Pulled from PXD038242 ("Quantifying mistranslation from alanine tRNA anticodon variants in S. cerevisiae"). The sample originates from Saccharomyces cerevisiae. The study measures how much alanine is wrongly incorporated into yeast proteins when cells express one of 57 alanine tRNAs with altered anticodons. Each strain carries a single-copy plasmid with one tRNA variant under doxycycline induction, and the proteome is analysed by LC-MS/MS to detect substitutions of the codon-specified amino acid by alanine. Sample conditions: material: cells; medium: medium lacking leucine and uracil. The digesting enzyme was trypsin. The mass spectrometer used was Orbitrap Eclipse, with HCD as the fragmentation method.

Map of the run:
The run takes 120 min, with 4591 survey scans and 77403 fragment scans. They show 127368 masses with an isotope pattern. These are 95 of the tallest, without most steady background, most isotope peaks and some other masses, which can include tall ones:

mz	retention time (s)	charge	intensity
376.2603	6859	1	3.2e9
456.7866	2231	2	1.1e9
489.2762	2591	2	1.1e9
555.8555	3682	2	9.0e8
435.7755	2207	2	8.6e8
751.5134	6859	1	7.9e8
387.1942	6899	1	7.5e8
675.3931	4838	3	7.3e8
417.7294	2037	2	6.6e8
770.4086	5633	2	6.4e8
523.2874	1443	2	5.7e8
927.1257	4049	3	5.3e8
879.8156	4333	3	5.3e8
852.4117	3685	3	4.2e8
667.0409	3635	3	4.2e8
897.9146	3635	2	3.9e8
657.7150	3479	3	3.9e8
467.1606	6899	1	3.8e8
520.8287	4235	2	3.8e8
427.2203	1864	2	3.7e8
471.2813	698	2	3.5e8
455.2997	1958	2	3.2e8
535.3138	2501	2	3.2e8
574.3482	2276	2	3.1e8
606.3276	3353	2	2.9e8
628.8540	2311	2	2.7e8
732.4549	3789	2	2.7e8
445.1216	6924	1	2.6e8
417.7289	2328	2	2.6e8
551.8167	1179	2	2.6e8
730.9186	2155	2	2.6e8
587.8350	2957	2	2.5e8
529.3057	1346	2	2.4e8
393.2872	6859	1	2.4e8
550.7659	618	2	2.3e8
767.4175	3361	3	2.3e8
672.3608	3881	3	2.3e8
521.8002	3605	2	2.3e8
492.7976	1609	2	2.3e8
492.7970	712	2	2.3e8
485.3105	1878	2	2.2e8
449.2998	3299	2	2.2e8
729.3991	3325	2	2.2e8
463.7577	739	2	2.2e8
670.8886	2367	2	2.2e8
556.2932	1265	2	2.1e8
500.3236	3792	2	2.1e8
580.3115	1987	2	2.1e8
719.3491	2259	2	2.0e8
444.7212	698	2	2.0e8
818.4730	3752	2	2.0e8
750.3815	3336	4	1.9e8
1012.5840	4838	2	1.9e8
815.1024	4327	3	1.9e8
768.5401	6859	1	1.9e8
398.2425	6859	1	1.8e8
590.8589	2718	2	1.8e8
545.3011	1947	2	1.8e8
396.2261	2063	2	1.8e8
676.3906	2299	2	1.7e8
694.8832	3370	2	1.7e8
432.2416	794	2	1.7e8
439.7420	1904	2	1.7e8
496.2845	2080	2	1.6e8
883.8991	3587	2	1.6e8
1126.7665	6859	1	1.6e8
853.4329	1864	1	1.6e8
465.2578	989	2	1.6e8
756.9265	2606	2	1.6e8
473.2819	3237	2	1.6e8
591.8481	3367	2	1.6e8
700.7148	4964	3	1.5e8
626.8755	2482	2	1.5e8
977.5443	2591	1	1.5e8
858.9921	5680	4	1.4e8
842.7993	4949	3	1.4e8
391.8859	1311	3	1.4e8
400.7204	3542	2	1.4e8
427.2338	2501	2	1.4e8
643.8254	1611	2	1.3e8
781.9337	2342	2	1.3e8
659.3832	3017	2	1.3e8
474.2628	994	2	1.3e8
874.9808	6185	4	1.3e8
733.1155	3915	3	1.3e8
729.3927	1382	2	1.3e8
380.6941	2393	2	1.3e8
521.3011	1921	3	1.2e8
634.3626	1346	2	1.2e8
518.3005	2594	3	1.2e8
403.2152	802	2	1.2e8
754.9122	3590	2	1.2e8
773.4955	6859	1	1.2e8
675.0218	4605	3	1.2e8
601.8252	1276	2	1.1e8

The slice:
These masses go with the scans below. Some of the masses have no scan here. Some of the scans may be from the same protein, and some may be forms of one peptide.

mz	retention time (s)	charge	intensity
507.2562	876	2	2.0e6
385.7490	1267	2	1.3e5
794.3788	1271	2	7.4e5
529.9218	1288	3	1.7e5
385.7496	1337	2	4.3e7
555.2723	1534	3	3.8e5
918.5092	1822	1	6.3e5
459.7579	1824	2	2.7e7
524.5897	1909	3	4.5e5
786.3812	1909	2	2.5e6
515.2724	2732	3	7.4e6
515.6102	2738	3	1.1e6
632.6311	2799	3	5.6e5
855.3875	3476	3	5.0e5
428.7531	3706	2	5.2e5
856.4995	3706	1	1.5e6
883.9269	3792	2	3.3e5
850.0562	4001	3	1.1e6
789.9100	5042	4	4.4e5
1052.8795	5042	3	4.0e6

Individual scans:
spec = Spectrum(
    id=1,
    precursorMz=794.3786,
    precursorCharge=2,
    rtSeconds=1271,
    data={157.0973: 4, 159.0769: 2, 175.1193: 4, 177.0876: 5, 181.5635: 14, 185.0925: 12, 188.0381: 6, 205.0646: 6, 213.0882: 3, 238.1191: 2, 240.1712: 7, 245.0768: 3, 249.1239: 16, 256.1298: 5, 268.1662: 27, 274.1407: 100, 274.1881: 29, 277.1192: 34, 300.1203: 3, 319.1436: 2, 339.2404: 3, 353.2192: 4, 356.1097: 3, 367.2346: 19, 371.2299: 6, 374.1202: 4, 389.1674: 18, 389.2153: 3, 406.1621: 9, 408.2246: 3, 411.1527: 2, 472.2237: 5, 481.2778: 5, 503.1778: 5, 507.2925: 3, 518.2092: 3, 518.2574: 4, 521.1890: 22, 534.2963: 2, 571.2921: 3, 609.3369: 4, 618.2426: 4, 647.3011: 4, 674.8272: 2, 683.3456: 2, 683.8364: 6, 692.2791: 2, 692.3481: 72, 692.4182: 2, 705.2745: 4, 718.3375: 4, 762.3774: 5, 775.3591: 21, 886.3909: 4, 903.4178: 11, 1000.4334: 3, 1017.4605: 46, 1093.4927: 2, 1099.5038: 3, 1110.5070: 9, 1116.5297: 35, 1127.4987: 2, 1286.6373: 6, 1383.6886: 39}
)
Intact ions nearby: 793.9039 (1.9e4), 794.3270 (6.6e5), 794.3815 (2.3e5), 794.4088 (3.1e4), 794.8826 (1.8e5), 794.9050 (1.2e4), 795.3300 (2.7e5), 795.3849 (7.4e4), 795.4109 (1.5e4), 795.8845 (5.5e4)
First choice: GM[Oxidation]PK[Acetyl]VNQGAEEDVR
How sure: 99%
Protein: Phospho-2-dehydro-3-deoxyheptonate aldolase, tyrosine-inhibited (ARO4, P32449)
Fragment annotation:
692.35 y(12)++
1017.46 y(9)
1383.69 y(12)
1116.53 y(10)
274.19 y(2)
268.17 internal PK[Acetyl]
775.36 y(7)
367.23 internal PK[Acetyl]V
903.42 y(8)
240.17 internal PK[Acetyl]-CO
683.84 y(12)-NH3++
1286.64 y(11)
205.06 b(2)
472.22 b(4)
481.28 internal PK[Acetyl]VN
762.38 p-CH4SO++
374.12 internal EED
718.34 y(6)
609.34 internal PK[Acetyl]VNQ
647.30 y(5)
175.12 y(1)
518.26 y(4)
886.39 y(8)-NH3
507.29 b(5)-CH4SO
1099.50 y(10)-NH3
571.29 b(5)
1000.43 y(9)-NH3
356.11 internal EED-H2O
389.22 y(3)
408.22 b(4)-CH4SO
245.08 internal ED
238.12 b(3)-CH4SO
683.35 y(12)-H2O++

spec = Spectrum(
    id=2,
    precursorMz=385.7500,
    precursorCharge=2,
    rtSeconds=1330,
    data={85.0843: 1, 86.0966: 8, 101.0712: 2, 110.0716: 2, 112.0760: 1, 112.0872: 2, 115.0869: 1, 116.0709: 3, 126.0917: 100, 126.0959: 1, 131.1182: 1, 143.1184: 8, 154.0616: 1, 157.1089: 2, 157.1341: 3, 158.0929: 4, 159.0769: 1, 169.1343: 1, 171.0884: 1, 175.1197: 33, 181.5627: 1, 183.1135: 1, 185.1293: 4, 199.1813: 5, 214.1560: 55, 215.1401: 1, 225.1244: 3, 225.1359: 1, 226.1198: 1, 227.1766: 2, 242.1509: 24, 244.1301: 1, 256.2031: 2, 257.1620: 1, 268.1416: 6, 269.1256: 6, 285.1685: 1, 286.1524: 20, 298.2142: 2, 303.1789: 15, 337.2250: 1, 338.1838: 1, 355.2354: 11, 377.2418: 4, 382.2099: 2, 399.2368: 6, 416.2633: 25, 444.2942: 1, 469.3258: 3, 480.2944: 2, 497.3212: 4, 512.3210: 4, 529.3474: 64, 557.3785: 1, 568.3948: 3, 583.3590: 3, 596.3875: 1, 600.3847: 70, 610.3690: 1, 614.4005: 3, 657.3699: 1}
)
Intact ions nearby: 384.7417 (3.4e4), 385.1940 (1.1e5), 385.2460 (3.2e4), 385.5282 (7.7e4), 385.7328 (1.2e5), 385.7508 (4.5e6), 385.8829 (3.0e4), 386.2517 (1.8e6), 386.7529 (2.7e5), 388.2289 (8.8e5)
First choice: K[Acetyl]ALAAVR
How sure: 75%
Fragment annotation:
126.09 immonium K(ac)-NH3
600.38 y(6)
529.35 y(5)
214.16 a(2)
175.12 y(1)
416.26 y(4)
242.15 b(2)
355.24 b(3)
143.12 a(1)
86.10 immonium L/I
399.24 y(4)-NH3
158.09 y(1)-NH3
185.13 internal AL
512.32 y(5)-NH3
157.13 internal AL-CO
583.36 y(6)-NH3
225.12 b(2)-NH3
112.09 immonium R-NH3
157.11 y(1)-H2O
337.23 b(3)-H2O
257.16 y(2)-NH3

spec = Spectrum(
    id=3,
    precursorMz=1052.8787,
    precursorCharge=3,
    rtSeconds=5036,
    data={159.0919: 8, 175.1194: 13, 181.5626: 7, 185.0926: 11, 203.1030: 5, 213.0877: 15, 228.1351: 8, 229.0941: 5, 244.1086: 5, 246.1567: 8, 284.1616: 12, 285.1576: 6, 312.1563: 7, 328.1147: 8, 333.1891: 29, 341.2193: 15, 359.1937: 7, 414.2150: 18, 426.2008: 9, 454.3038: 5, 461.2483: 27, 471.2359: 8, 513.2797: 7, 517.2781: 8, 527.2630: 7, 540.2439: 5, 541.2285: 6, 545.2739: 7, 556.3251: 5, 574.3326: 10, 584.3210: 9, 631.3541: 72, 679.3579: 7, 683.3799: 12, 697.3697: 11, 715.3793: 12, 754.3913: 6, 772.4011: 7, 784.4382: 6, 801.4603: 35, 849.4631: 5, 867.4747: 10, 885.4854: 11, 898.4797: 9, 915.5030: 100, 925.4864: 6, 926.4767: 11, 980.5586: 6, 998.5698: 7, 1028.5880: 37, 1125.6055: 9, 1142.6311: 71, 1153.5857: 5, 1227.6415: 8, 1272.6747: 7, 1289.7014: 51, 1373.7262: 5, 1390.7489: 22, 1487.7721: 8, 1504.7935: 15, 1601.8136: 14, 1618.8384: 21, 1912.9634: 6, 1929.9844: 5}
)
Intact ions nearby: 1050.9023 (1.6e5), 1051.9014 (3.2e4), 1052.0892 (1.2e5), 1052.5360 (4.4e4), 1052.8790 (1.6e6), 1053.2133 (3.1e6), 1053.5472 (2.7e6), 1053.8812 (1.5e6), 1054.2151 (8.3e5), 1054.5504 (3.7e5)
First choice: TTVGWK[Acetyl]GLINDPDVNNTFNINK[Acetyl]GLQSAR
How sure: 90%
Protein: Phospho-2-dehydro-3-deoxyheptonate aldolase, tyrosine-inhibited (ARO4, P32449)
Fragment annotation:
915.50 y(8)
631.35 y(6)
1142.63 y(10)
1289.70 y(11)
1028.59 y(9)
801.46 y(7)
333.19 y(3)
461.25 y(4)
1390.75 y(12)
1618.84 y(14)
414.22 internal GWK[Acetyl]
213.09 internal DP
1504.79 y(13)
341.22 internal K[Acetyl]GL
1601.81 y(14)-NH3
175.12 y(1)
715.38 b(6)
284.16 b(3)-H2O
885.49 b(8)
697.37 b(6)-H2O
185.09 b(2)-H2O
574.33 y(5)
867.47 b(8)-H2O
898.48 y(8)-NH3
1125.61 y(10)-NH3
426.20 internal PDVN
159.09 immonium W
1487.77 y(13)-NH3
328.11 internal DPD
1227.64 b(11)
246.16 y(2)
471.24 internal GWK[Acetyl]G
517.28 a(5)
228.14 internal K[Acetyl]G
998.57 b(9)
545.27 b(5)
359.19 b(4)
513.28 internal VGWK[Acetyl]
772.40 b(7)
1272.67 y(11)-NH3
312.16 internal PDV
527.26 b(5)-H2O
1912.96 y(17)-NH3
754.39 b(7)-H2O
980.56 b(9)-H2O
784.44 y(7)-NH3
285.16 internal NK[Acetyl]
1929.98 y(17)
540.24 internal PDVNN
229.09 internal NN
454.30 internal K[Acetyl]GLI
1373.73 y(12)-NH3
556.33 y(5)-H2O
244.11 internal GW
203.10 b(2)

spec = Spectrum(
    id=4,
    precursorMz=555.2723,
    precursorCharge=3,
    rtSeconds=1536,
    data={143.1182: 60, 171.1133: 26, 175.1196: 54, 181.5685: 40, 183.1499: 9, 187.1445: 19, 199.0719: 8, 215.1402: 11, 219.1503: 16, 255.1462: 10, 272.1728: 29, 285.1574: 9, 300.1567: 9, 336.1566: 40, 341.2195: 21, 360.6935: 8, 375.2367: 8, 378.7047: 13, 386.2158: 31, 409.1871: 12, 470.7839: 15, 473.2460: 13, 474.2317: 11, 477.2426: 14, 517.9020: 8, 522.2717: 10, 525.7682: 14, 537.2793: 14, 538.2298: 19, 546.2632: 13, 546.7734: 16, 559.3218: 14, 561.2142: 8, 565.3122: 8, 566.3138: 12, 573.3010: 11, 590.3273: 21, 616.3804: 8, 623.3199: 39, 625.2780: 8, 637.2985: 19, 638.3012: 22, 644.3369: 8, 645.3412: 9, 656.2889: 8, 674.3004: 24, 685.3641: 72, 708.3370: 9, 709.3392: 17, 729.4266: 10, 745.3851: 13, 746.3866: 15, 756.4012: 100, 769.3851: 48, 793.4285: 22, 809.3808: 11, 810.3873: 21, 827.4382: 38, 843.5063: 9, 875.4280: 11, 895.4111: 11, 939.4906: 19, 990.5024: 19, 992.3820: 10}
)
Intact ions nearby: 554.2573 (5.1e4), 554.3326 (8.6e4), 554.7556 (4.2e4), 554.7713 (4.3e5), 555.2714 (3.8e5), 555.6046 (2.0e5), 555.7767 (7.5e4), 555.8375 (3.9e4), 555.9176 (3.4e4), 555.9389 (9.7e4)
First choice: ITNSEEYAAEK[Acetyl]NPR
How sure: 99%
Protein: Restriction of telomere capping protein 5 (RTC5, Q12108)
Fragment annotation:
756.40 y(6)
685.36 y(5)
143.12 immonium K(ac)
175.12 y(1)
827.44 y(7)
386.22 y(3)
272.17 y(2)
674.30 b(6)
187.14 a(2)
990.50 y(8)
378.70 y(6)++
215.14 b(2)
255.15 y(2)-NH3
656.29 b(6)-H2O

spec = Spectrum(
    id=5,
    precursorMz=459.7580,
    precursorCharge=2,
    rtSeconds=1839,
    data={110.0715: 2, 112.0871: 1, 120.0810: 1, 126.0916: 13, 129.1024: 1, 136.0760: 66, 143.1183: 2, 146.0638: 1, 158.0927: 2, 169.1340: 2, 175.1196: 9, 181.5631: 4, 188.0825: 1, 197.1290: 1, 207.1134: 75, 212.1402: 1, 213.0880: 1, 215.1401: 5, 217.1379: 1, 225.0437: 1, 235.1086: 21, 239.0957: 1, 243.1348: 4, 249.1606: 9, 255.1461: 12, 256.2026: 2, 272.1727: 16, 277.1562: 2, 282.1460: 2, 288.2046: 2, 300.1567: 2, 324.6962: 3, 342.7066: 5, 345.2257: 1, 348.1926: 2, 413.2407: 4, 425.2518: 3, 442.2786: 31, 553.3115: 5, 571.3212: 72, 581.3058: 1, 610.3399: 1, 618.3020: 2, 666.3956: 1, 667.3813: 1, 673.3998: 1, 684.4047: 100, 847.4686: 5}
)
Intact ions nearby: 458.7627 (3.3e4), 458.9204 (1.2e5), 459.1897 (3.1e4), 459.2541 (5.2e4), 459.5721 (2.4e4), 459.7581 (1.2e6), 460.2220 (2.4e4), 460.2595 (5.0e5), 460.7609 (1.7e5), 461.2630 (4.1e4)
First choice: AYLEK[Acetyl]PR
How sure: 99%
Protein: Phospho-2-dehydro-3-deoxyheptonate aldolase, tyrosine-inhibited (ARO4, P32449) (or a close relative)
Fragment annotation:
684.40 y(5)
207.11 a(2)
571.32 y(4)
136.08 immonium Y
442.28 y(3)
235.11 b(2)
272.17 y(2)
126.09 immonium K(ac)-NH3
255.15 y(2)-NH3
175.12 y(1)
215.14 internal LE-CO
553.31 y(4)-H2O
847.47 y(6)
342.71 y(5)++
413.24 internal LEK[Acetyl]
243.13 internal LE
425.25 y(3)-NH3
300.16 internal EK[Acetyl]
143.12 immonium K(ac)
282.15 internal EK[Acetyl]-H2O
277.16 y(4)-H2O++
158.09 y(1)-NH3
348.19 b(3)
667.38 y(5)-NH3
666.40 y(5)-H2O
112.09 immonium R-NH3

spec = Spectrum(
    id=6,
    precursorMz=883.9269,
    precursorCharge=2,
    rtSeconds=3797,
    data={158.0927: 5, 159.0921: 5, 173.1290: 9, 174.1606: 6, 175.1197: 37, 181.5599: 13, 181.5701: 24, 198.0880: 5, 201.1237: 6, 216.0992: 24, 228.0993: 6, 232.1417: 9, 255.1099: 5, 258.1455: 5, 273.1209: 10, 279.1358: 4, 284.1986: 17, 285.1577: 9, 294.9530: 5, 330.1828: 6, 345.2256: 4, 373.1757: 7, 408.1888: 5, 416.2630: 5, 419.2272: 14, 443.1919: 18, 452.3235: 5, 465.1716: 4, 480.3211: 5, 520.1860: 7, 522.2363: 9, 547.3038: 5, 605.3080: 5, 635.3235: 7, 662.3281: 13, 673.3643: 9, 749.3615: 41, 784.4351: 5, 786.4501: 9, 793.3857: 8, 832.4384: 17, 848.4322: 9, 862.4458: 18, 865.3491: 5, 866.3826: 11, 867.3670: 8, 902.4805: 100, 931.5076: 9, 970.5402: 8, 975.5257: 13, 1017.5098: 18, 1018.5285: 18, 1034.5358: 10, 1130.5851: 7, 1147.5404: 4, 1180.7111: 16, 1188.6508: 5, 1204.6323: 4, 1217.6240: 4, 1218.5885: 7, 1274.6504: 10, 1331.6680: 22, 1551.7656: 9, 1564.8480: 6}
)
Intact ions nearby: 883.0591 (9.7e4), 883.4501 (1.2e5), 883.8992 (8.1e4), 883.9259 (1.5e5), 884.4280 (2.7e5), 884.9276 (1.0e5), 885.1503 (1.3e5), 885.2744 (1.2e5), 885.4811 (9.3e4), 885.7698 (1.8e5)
First choice: NTGYGGSLDPGLLSMER
How sure: 99%
Protein: Restriction of telomere capping protein 5 (RTC5, Q12108)
Fragment annotation:
902.48 y(8)
175.12 y(1)
216.10 b(2)
1331.67 y(13)
1017.51 y(9)
284.20 internal GLL
1274.65 y(12)
273.12 b(3)
1551.77 y(15)
522.24 y(4)
635.32 y(5)
1130.59 y(10)
373.18 internal GSLD
198.09 b(2)-H2O
258.15 internal GSL
158.09 y(1)-NH3
255.11 b(3)-H2O
1217.62 y(11)

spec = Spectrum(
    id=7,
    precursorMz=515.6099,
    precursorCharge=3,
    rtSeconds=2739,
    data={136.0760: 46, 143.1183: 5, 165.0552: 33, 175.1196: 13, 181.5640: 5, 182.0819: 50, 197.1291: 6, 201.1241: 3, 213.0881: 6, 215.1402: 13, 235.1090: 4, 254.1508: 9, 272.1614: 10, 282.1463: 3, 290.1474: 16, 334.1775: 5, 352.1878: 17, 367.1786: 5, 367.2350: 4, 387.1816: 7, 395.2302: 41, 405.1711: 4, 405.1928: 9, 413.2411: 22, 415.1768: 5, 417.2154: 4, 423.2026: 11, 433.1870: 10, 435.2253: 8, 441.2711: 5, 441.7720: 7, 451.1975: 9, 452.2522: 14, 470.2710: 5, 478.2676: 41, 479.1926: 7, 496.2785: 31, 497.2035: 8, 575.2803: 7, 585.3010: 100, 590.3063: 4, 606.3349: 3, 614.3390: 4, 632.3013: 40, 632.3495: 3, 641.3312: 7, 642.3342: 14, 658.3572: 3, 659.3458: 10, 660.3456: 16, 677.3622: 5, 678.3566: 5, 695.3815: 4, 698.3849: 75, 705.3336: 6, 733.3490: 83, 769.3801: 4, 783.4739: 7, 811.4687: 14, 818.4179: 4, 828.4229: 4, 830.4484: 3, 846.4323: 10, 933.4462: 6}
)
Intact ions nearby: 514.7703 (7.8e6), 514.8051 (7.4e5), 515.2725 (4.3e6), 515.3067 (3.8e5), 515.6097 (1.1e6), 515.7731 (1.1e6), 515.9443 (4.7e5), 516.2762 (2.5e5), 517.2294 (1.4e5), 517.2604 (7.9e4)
First choice: REAIDIITGK[Acetyl]DDR isolated at M+1
How sure: 99%
Protein: Phospho-2-dehydro-3-deoxyheptonate aldolase, tyrosine-inhibited (ARO4, P32449)
Fragment annotation:
585.30 b(5)
733.35 y(6)
698.38 b(6)
632.30 y(5)
413.24 internal AIDI
290.15 y(2)
811.47 b(7)
175.12 y(1)
272.16 internal ITG
846.43 y(7)
254.15 internal ITG-H2O
575.28 y(4)
783.47 a(7)
143.12 immonium K(ac)
470.27 b(4)
367.18 y(6)++
405.17 y(3)
828.42 y(7)-H2O

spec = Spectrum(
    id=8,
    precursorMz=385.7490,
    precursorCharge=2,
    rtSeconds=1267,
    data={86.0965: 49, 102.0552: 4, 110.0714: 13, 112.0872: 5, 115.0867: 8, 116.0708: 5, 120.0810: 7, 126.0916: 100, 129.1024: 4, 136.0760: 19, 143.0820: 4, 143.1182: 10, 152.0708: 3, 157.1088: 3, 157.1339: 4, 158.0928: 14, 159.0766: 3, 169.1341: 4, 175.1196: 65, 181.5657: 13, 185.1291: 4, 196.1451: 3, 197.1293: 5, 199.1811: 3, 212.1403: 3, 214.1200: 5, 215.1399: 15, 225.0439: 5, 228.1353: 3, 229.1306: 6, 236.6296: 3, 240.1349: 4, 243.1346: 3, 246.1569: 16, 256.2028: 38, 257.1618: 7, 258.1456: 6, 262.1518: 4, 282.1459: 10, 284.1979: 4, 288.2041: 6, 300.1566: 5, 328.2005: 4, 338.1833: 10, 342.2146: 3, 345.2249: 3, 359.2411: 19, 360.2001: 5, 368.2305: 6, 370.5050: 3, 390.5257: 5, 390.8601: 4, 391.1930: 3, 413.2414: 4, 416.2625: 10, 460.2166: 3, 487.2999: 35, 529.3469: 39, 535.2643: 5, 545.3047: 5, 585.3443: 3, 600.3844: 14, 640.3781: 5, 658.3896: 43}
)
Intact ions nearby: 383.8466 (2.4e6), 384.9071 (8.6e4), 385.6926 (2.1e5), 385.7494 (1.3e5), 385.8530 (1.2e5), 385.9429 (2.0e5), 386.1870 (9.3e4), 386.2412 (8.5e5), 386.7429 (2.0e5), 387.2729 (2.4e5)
First choice: K[Acetyl]LAAAVR
How sure: 99%
Protein: Phospho-2-dehydro-3-deoxyheptonate aldolase, tyrosine-inhibited (ARO4, P32449)
Fragment annotation:
126.09 immonium K(ac)-NH3
175.12 y(1)
86.10 immonium L/I
256.20 a(2)
487.30 y(5)
600.38 y(6)
158.09 y(1)-NH3
416.26 y(4)
143.12 a(1)
257.16 y(2)-NH3
112.09 immonium R-NH3
214.12 internal AAA
284.20 b(2)
328.20 y(3)-NH3
157.11 y(1)-H2O
345.22 y(3)

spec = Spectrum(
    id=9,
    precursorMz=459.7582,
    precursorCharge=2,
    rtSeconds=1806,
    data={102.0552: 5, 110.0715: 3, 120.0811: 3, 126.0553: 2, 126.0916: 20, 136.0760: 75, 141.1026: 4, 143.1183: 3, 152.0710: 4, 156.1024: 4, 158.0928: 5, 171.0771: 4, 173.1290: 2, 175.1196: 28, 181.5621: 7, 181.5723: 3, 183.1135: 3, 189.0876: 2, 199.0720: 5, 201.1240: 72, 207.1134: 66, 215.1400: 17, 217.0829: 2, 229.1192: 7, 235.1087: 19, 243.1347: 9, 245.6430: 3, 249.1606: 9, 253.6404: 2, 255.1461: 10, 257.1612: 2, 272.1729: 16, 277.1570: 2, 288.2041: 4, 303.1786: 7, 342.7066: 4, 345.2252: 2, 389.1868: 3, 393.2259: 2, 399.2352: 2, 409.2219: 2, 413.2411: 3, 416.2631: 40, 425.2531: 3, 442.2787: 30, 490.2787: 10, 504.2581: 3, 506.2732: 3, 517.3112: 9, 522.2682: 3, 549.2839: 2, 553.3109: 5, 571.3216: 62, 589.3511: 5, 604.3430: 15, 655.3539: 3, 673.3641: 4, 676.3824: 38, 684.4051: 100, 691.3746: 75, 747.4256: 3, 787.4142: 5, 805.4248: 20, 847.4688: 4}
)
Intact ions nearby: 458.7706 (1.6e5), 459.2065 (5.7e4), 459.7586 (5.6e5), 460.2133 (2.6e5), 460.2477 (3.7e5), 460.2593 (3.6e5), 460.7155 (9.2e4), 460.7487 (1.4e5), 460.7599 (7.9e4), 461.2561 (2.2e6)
Same precursor as scan 5. Recurring here: scan 5's b(2), y(1), y(2), y(3), y(4), y(5), y(5)++ and y(6).
First choice: AYLEK[Acetyl]PR
How sure: 99%
Protein: Phospho-2-dehydro-3-deoxyheptonate aldolase, tyrosine-inhibited (ARO4, P32449) (or a close relative)
Fragment annotation:
684.41 y(5)
136.08 immonium Y
207.11 a(2)
571.32 y(4)
442.28 y(3)
175.12 y(1)
126.09 immonium K(ac)-NH3
235.11 b(2)
215.14 internal LE-CO
272.17 y(2)
255.15 y(2)-NH3
243.13 internal LE
553.31 y(4)-H2O
102.06 immonium E
158.09 y(1)-NH3
342.71 y(5)++
847.47 y(6)
143.12 immonium K(ac)
425.25 y(3)-NH3
413.24 internal LEK[Acetyl]
277.16 y(4)-H2O++

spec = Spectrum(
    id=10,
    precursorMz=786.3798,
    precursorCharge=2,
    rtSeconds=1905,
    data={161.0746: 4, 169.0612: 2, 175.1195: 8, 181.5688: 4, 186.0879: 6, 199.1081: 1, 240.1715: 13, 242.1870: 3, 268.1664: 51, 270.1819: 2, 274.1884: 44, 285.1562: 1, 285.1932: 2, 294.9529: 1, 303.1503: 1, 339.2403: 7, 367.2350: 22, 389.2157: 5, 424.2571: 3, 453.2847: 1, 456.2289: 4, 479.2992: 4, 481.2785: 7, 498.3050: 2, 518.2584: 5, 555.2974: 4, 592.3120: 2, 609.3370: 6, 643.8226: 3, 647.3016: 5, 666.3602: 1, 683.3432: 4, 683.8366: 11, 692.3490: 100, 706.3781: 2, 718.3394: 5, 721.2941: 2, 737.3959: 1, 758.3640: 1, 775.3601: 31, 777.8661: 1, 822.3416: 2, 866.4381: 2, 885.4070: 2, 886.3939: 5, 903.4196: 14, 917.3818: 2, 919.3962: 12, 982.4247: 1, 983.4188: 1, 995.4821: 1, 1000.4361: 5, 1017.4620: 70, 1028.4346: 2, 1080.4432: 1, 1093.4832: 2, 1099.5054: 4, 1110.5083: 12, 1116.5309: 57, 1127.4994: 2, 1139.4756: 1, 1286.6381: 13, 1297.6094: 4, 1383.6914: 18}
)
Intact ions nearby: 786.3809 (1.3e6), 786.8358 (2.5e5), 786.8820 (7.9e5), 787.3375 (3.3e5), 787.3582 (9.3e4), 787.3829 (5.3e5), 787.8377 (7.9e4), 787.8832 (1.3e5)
Against scan 1, the neutral mass is about 16.00 Da lighter. The peaks in common include that scan's y(6), y(7), y(8), y(9), y(10), y(11), y(12) and y(12)++. Moved by the same mass: that scan's b(4) to 456.23, b(5) to 555.30.
First choice: GMPK[Acetyl]VNQGAEEDVR
How sure: 99%
Protein: Phospho-2-dehydro-3-deoxyheptonate aldolase, tyrosine-inhibited (ARO4, P32449)
Fragment annotation:
692.35 y(12)++
1017.46 y(9)
1116.53 y(10)
268.17 internal PK[Acetyl]
274.19 y(2)
775.36 y(7)
367.24 internal PK[Acetyl]V
1383.69 y(12)
903.42 y(8)
240.17 internal PK[Acetyl]-CO
1286.64 y(11)
683.84 y(12)-NH3++
175.12 y(1)
481.28 internal PK[Acetyl]VN
609.34 internal PK[Acetyl]VNQ
186.09 internal QG
1000.44 y(9)-NH3
518.26 y(4)
647.30 y(5)
886.39 y(8)-NH3
389.22 y(3)
718.34 y(6)
1099.51 y(10)-NH3
161.07 a(2)
555.30 b(5)
456.23 b(4)
683.34 y(12)-H2O++
643.82 y(11)++
242.19 internal K[Acetyl]V-CO
885.41 y(8)-H2O
270.18 internal K[Acetyl]V
666.36 internal PK[Acetyl]VNQG
777.87 p-NH3++

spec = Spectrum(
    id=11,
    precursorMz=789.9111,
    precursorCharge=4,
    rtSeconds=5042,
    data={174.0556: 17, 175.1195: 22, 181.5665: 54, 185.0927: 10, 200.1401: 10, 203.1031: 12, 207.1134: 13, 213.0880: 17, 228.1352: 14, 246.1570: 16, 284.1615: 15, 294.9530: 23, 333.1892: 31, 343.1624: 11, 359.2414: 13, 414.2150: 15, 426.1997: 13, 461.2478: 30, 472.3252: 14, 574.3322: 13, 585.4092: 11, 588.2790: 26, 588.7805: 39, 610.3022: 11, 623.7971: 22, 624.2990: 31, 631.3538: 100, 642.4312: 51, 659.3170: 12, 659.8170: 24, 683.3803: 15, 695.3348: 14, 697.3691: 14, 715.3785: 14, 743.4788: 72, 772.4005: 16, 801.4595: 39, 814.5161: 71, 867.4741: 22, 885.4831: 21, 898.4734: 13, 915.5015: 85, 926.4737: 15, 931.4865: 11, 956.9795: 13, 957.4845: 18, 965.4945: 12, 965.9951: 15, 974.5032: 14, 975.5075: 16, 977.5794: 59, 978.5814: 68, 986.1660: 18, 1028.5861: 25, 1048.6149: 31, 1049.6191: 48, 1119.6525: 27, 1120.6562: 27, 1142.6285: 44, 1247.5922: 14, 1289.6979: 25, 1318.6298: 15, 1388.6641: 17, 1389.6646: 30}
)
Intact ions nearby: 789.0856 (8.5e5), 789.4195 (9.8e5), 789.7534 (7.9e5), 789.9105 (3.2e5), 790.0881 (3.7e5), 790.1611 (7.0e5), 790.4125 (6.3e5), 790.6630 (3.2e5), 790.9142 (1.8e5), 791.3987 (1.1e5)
The same neutral mass as scan 3, in a different charge state and at about the same time. Shared peaks include scan 3's y(4), y(5), y(6), y(7), y(8), y(9), y(10) and y(11).
First choice: TTVGWK[Acetyl]GLINDPDVNNTFNINK[Acetyl]GLQSAR
How sure: 90%
Protein: Phospho-2-dehydro-3-deoxyheptonate aldolase, tyrosine-inhibited (ARO4, P32449)
Fragment annotation:
631.35 y(6)
915.50 y(8)
1142.63 y(10)
801.46 y(7)
333.19 y(3)
461.25 y(4)
1289.70 y(11)
1028.59 y(9)
867.47 b(8)-H2O
175.12 y(1)
885.48 b(8)
957.48 y(17)-NH3++ iso1
246.16 y(2)
772.40 b(7)
414.22 internal GWK[Acetyl]
966.00 y(17)++ iso1
284.16 b(3)-H2O
715.38 b(6)
697.37 b(6)-H2O
956.98 y(17)-NH3++
574.33 y(5)
426.20 internal PDVN
898.47 y(8)-NH3
203.10 b(2)
965.49 y(17)++
343.16 internal IND
185.09 b(2)-H2O

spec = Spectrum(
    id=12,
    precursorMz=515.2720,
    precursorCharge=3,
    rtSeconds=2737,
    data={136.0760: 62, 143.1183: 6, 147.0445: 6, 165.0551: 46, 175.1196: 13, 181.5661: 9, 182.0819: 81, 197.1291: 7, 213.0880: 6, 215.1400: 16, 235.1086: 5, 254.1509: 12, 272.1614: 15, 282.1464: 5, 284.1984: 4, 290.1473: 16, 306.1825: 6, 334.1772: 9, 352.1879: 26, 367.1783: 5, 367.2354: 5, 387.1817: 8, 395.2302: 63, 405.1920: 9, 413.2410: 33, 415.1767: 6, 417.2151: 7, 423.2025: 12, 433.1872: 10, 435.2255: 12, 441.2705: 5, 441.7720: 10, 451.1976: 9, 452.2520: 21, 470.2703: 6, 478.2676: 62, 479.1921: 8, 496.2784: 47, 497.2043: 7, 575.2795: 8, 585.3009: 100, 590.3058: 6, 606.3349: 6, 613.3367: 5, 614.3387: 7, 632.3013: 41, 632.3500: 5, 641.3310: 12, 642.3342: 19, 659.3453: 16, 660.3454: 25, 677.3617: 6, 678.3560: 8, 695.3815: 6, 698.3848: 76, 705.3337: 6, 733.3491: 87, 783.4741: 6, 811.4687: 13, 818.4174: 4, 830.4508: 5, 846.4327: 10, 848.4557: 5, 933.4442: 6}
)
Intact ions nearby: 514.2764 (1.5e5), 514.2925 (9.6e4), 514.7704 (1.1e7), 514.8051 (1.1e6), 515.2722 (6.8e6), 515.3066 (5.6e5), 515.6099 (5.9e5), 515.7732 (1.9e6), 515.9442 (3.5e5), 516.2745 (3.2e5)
First choice: REAIDIITGK[Acetyl]DDR
How sure: 90%
Protein: Phospho-2-dehydro-3-deoxyheptonate aldolase, tyrosine-inhibited (ARO4, P32449)
Fragment annotation:
585.30 b(5)
733.35 y(6)
698.38 b(6)
632.30 y(5)
413.24 internal AIDI
290.15 y(2)
272.16 internal ITG
811.47 b(7)
175.12 y(1)
254.15 internal ITG-H2O
846.43 y(7)
575.28 y(4)
783.47 a(7)
143.12 immonium K(ac)
470.27 b(4)
367.18 y(6)++

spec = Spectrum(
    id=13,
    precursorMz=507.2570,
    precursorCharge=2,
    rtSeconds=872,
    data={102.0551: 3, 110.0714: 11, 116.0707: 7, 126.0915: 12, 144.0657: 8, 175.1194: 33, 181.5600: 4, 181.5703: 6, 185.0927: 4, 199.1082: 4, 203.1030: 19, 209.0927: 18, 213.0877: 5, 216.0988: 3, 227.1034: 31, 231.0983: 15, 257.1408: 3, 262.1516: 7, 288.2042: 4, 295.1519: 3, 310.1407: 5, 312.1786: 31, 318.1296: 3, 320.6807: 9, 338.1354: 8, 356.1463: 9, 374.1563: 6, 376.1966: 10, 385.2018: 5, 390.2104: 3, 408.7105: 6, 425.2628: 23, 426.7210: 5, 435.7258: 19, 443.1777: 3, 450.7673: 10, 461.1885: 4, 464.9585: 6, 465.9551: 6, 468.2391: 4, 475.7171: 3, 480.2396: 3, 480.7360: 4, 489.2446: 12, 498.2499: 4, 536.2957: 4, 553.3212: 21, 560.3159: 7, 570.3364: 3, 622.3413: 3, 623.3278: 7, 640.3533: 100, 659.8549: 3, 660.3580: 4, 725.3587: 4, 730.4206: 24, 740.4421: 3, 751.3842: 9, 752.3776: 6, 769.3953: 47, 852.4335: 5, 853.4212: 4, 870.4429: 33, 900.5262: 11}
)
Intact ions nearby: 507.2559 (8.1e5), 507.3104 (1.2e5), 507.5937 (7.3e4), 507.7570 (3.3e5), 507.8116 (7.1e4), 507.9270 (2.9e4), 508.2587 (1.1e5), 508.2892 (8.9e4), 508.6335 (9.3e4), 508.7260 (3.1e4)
First choice: [Acetyl]-TTESQLHR
How sure: 85%
Protein: Phospho-2-dehydro-3-deoxyheptonate aldolase, tyrosine-inhibited (ARO4, P32449) (or a close relative)
Fragment annotation:
640.35 y(5)
769.40 y(6)
870.44 y(7)
175.12 y(1)
227.10 b(2)-H2O
312.18 y(2)
425.26 y(3)
553.32 y(4)
435.73 y(7)++
203.10 internal TE-CO
231.10 internal TE
110.07 immonium H
376.20 y(6)-H2O++
320.68 y(5)++
751.38 y(6)-H2O
356.15 b(3)-H2O
144.07 b(1)
623.33 y(5)-NH3
116.07 a(1)
374.16 b(3)
852.43 y(7)-H2O
426.72 y(7)-H2O++
385.20 y(6)++
213.09 internal TE-H2O
853.42 y(7)-NH3
536.30 y(4)-NH3
498.25 p-H2O++
461.19 b(4)
622.34 y(5)-H2O
102.06 immonium E
443.18 b(4)-H2O
216.10 internal SQ
295.15 y(2)-NH3
318.13 internal TES

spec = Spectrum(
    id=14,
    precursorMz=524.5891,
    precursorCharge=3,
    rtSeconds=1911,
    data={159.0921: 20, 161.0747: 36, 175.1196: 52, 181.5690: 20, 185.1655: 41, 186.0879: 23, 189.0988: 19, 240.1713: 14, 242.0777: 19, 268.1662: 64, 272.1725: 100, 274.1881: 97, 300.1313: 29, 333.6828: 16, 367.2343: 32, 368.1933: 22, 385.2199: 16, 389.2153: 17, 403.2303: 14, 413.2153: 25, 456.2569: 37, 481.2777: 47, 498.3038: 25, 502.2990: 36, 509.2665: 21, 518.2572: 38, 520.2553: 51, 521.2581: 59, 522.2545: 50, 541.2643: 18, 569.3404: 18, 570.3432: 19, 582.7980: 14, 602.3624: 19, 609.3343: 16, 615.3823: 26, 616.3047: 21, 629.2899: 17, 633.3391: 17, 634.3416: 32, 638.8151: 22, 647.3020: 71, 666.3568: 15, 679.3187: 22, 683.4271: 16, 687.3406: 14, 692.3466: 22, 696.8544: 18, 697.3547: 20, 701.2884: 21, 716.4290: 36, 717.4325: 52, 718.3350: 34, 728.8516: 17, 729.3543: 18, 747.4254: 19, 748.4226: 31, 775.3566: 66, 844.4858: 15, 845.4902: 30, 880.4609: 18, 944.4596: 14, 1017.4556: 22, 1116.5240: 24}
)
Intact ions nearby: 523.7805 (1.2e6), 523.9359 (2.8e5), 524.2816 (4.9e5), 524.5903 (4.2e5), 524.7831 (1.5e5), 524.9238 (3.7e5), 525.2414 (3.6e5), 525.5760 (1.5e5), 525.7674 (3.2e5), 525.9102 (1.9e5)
The same neutral mass as scan 10, at another charge and at about the same time. Recurring here: that scan's y(3), y(4), y(5), y(6), y(7), y(9), y(10) and y(12)++.
First choice: GMPK[Acetyl]VNQGAEEDVR
How sure: 99%
Protein: Phospho-2-dehydro-3-deoxyheptonate aldolase, tyrosine-inhibited (ARO4, P32449)
Fragment annotation:
274.19 y(2)
647.30 y(5)
775.36 y(7)
175.12 y(1)
481.28 internal PK[Acetyl]VN
518.26 y(4)
161.07 a(2)
718.34 y(6)
367.23 internal PK[Acetyl]V
300.13 internal NQG
1116.52 y(10)
692.35 y(12)++
1017.46 y(9)
389.22 y(3)
629.29 y(5)-H2O
609.33 internal PK[Acetyl]VNQ
666.36 internal PK[Acetyl]VNQG

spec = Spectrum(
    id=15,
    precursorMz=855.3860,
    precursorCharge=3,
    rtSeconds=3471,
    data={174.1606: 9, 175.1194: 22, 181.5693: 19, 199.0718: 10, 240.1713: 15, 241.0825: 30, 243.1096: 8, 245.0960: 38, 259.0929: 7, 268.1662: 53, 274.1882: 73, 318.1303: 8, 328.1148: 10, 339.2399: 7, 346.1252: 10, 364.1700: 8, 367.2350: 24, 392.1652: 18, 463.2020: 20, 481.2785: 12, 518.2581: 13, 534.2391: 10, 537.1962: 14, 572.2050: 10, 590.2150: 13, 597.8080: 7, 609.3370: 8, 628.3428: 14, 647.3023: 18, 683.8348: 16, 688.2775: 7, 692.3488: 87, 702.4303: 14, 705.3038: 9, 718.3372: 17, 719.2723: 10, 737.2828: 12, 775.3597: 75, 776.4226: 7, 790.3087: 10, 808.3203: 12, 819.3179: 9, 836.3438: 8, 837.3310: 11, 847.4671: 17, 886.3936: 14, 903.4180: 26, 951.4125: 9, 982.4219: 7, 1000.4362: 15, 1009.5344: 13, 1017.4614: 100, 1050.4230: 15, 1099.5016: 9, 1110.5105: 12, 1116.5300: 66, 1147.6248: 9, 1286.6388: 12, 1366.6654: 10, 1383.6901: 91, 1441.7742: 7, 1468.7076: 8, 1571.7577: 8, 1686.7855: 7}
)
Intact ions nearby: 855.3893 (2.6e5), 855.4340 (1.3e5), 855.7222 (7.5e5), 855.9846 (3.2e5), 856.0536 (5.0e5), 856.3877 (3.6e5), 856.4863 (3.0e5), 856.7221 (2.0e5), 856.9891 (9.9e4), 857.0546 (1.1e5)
Relative to scan 1, the neutral mass is about 976.39 Da heavier. Shared peaks include that scan's y(6), y(7), y(8), y(9), y(10), y(11), y(12) and y(12)++.
First choice: [Acetyl]-SESPM[Oxidation]FAANGMPK[Acetyl]VNQGAEEDVR
How sure: 99%
Protein: Phospho-2-dehydro-3-deoxyheptonate aldolase, tyrosine-inhibited (ARO4, P32449)
Fragment annotation:
1017.46 y(9)
1383.69 y(12)
692.35 y(12)++
775.36 y(7)
274.19 y(2)
1116.53 y(10)
268.17 internal PK[Acetyl]
245.10 internal PM[Oxidation]
241.08 b(2)-H2O
903.42 y(8)
367.24 internal PK[Acetyl]V
175.12 y(1)
463.20 internal PM[Oxidation]FA
647.30 y(5)
392.17 internal PM[Oxidation]F
718.34 y(6)
683.83 y(12)-NH3++
1050.42 b(10)
240.17 internal PK[Acetyl]-CO
1000.44 y(9)-NH3
886.39 y(8)-NH3
590.22 b(5)
518.26 y(4)
481.28 internal PK[Acetyl]VN
1286.64 y(11)
808.32 b(7)
737.28 b(6)
534.24 internal PM[Oxidation]FAA
1366.67 y(12)-NH3
572.21 b(5)-H2O
719.27 b(6)-H2O
790.31 b(7)-H2O
346.13 b(3)
328.11 b(3)-H2O
1099.50 y(10)-NH3
609.34 internal PK[Acetyl]VNQ
1571.76 y(14)
243.11 internal NQ
318.13 a(3)
259.09 b(2)

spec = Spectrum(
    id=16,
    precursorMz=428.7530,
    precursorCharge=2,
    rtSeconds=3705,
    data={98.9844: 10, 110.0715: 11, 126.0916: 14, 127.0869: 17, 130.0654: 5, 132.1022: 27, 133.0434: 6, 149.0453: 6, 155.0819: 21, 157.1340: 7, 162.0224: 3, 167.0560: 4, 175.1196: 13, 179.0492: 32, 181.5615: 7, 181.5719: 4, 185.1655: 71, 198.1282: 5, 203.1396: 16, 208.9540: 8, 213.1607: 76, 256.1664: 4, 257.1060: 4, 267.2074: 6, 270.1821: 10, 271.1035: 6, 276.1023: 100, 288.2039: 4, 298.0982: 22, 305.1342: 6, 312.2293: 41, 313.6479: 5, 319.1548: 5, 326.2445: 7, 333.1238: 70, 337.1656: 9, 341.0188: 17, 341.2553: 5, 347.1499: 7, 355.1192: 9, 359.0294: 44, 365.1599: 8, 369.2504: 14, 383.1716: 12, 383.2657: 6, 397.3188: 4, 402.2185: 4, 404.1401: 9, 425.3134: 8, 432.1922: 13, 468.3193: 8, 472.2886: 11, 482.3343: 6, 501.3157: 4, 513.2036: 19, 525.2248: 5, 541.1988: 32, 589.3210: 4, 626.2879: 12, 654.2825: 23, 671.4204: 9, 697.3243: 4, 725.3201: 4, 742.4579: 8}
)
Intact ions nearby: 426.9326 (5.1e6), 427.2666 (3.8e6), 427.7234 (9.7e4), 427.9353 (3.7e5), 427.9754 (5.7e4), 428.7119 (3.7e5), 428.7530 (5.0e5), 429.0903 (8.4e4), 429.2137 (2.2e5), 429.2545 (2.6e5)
First choice: VLVIVGPC[Carbamidomethyl]
How sure: 99%
Protein: Phospho-2-dehydro-3-deoxyheptonate aldolase, tyrosine-inhibited (ARO4, P32449)
Fragment annotation:
276.10 y(2)
213.16 b(2)
185.17 a(2)
333.12 y(3)
312.23 b(3)
179.05 y(1)
155.08 internal GP
127.09 internal GP-CO
369.25 internal VIVG
432.19 y(4)
270.18 internal IVG
425.31 b(4)
326.24 internal LVI
133.04 immonium C(cam)
397.32 a(4)

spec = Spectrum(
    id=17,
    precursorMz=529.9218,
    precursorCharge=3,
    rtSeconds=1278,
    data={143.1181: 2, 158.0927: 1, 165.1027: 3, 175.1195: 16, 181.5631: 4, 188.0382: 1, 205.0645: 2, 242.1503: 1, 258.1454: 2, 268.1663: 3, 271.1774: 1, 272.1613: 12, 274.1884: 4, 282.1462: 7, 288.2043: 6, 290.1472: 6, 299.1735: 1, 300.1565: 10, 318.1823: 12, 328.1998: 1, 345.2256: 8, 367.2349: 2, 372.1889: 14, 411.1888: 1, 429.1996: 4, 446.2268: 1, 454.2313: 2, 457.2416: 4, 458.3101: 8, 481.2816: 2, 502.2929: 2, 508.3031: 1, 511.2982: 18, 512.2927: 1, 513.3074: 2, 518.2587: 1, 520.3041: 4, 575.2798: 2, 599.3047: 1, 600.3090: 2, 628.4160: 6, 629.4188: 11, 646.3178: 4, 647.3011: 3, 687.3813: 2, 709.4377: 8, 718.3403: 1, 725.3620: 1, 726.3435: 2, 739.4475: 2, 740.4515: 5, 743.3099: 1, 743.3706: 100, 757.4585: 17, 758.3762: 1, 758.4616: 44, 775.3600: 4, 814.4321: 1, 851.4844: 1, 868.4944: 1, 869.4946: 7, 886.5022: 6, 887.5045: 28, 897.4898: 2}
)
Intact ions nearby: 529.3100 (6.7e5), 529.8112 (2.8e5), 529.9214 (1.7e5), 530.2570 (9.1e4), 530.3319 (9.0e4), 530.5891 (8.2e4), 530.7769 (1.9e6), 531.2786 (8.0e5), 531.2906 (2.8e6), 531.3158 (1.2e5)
The same neutral mass as scan 1, in a different charge state and at about the same time. Shared peaks include scan 1's b(2), y(1), y(2), y(4), y(5), y(6) and y(7).
First choice: GM[Oxidation]PK[Acetyl]VNQGAEEDVR
How sure: 90%
Protein: Phospho-2-dehydro-3-deoxyheptonate aldolase, tyrosine-inhibited (ARO4, P32449)
Fragment annotation:
175.12 y(1)
372.19 y(3)-NH3
274.19 y(2)
775.36 y(7)
647.30 y(5)
143.12 immonium K(ac)
205.06 b(2)
518.26 y(4)
158.09 y(1)-NH3
718.34 y(6)

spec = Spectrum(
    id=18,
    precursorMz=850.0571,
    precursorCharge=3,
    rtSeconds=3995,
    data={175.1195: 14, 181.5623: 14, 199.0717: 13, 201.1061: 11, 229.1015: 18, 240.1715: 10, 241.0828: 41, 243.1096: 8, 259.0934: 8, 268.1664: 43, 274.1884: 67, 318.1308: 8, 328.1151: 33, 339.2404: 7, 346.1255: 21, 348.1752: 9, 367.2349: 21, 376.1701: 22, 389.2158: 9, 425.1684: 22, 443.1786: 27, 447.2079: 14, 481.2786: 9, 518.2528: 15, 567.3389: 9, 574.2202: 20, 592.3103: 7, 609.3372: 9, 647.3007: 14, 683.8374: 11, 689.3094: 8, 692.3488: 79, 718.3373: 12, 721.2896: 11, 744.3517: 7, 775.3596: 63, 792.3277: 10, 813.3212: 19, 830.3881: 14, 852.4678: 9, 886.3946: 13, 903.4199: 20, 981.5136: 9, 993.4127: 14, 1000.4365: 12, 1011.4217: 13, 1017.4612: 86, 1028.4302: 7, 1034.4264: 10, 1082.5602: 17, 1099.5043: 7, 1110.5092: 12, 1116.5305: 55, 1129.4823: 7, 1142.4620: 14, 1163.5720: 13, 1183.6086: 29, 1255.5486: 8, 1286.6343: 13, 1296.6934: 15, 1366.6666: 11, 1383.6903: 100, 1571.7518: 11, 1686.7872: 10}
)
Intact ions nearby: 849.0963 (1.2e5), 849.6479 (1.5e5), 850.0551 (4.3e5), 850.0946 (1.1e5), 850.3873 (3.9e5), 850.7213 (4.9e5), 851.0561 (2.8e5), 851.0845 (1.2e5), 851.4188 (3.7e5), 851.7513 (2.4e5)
Compared with scan 15, this peptide measures about 15.99 Da lighter. Recurring here: that scan's y(7), y(8), y(9), y(10), y(11), y(12), y(12)++ and y(14). Shifted by that mass: scan 15's b(5) to 574.22, b(6) to 721.29, b(7) to 792.33, b(10) to 1034.43.
First choice: [Acetyl]-SESPMFAANGMPK[Acetyl]VNQGAEEDVR
How sure: 99%
Protein: Phospho-2-dehydro-3-deoxyheptonate aldolase, tyrosine-inhibited (ARO4, P32449)
Fragment annotation:
1383.69 y(12)
1017.46 y(9)
692.35 y(12)++
274.19 y(2)
775.36 y(7)
1116.53 y(10)
268.17 internal PK[Acetyl]
241.08 b(2)-H2O
328.12 b(3)-H2O
443.18 b(4)
425.17 b(4)-H2O
376.17 internal PMF
367.23 internal PK[Acetyl]V
346.13 b(3)
574.22 b(5)
903.42 y(8)
229.10 internal PM
518.25 y(4)
447.21 internal PMFA
175.12 y(1)
647.30 y(5)
1286.63 y(11)
886.39 y(8)-NH3
718.34 y(6)
1000.44 y(9)-NH3
201.11 internal PM-CO
1571.75 y(14)
1366.67 y(12)-NH3
683.84 y(12)-NH3++
721.29 b(6)
1034.43 b(10)
792.33 b(7)
240.17 internal PK[Acetyl]-CO
609.34 internal PK[Acetyl]VNQ
389.22 y(3)
481.28 internal PK[Acetyl]VN
318.13 a(3)
243.11 internal NQ
259.09 b(2)
1129.48 b(21)-NH3++
1099.50 y(10)-NH3

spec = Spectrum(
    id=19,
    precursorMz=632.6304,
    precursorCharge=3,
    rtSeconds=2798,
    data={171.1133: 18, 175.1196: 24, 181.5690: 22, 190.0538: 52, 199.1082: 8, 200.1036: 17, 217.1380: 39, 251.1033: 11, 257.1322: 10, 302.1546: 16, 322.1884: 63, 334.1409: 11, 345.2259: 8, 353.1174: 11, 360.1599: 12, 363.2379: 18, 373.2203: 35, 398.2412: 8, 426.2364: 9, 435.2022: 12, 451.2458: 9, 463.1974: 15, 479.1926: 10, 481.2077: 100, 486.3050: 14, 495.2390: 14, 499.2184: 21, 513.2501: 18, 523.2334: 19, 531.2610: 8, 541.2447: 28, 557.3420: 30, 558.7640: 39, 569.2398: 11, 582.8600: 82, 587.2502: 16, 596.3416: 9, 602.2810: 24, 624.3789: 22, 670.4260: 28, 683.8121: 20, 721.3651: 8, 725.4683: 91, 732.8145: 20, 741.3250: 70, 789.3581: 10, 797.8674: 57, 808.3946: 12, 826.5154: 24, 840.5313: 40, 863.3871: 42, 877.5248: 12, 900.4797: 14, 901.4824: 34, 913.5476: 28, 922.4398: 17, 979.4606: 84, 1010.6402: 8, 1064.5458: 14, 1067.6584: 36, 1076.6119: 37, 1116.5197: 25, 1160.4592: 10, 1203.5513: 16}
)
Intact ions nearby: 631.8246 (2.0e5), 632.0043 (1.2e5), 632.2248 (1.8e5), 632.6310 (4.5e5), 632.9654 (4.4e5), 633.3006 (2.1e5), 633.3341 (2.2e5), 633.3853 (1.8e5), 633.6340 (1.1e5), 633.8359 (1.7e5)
First choice: GLMIDYSHGNSNK[Acetyl]DFR
How sure: 99%
Protein: Phospho-2-dehydro-3-deoxyheptonate aldolase, tyrosine-inhibited (ARO4, P32449)
Fragment annotation:
979.46 y(8)
741.33 y(12)++
322.19 y(2)
797.87 y(13)++
863.39 y(14)++
558.76 y(9)++
1116.52 y(9)
175.12 y(1)
602.28 y(10)++
683.81 y(11)++
732.81 y(12)-NH3++
171.11 b(2)
922.44 y(7)
1203.55 y(10)
302.15 b(3)
360.16 internal MID
808.39 y(6)
789.36 y(13)-NH3++
721.37 y(5)

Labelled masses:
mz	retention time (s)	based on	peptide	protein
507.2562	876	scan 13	[Acetyl]-TTESQLHR	ARO4 (or a close relative)
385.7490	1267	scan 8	K[Acetyl]LAAAVR	ARO4
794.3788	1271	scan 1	GM[Oxidation]PK[Acetyl]VNQGAEEDVR	ARO4
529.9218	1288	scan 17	GM[Oxidation]PK[Acetyl]VNQGAEEDVR	ARO4
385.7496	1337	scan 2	K[Acetyl]ALAAVR (uncertain)	-
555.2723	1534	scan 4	ITNSEEYAAEK[Acetyl]NPR	RTC5
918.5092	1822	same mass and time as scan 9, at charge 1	AYLEK[Acetyl]PR	ARO4 (or a close relative)
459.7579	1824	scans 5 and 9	AYLEK[Acetyl]PR	ARO4 (or a close relative)
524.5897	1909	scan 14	GMPK[Acetyl]VNQGAEEDVR	ARO4
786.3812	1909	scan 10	GMPK[Acetyl]VNQGAEEDVR	ARO4
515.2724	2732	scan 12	REAIDIITGK[Acetyl]DDR	ARO4
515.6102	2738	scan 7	REAIDIITGK[Acetyl]DDR isolated at M+1	ARO4
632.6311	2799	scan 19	GLMIDYSHGNSNK[Acetyl]DFR	ARO4
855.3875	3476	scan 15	[Acetyl]-SESPM[Oxidation]FAANGMPK[Acetyl]VNQGAEEDVR	ARO4
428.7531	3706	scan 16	VLVIVGPC[Carbamidomethyl]	ARO4
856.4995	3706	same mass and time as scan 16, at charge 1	VLVIVGPC[Carbamidomethyl]	ARO4
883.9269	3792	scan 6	NTGYGGSLDPGLLSMER	RTC5
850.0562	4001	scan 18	[Acetyl]-SESPMFAANGMPK[Acetyl]VNQGAEEDVR	ARO4
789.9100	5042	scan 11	TTVGWK[Acetyl]GLINDPDVNNTFNINK[Acetyl]GLQSAR	ARO4
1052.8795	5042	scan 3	TTVGWK[Acetyl]GLINDPDVNNTFNINK[Acetyl]GLQSAR	ARO4

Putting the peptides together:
- Scans 1, 3, 5, 7, 8, 9, 10, 11, 12, 13, 14, 15, 16, 17, 18 and 19: 9 peptides of Phospho-2-dehydro-3-deoxyheptonate aldolase, tyrosine-inhibited (ARO4, P32449). These scans cover residues 2-24, 56-76, 108-142, 181-188, 275-290 and 356-362 of its 370 residues. 2 of the peptides could also come from a close relative.
- Scans 4 and 6: 2 peptides of Restriction of telomere capping protein 5 (RTC5, Q12108). These scans cover residues 348-361 and 477-493 of its 567 residues.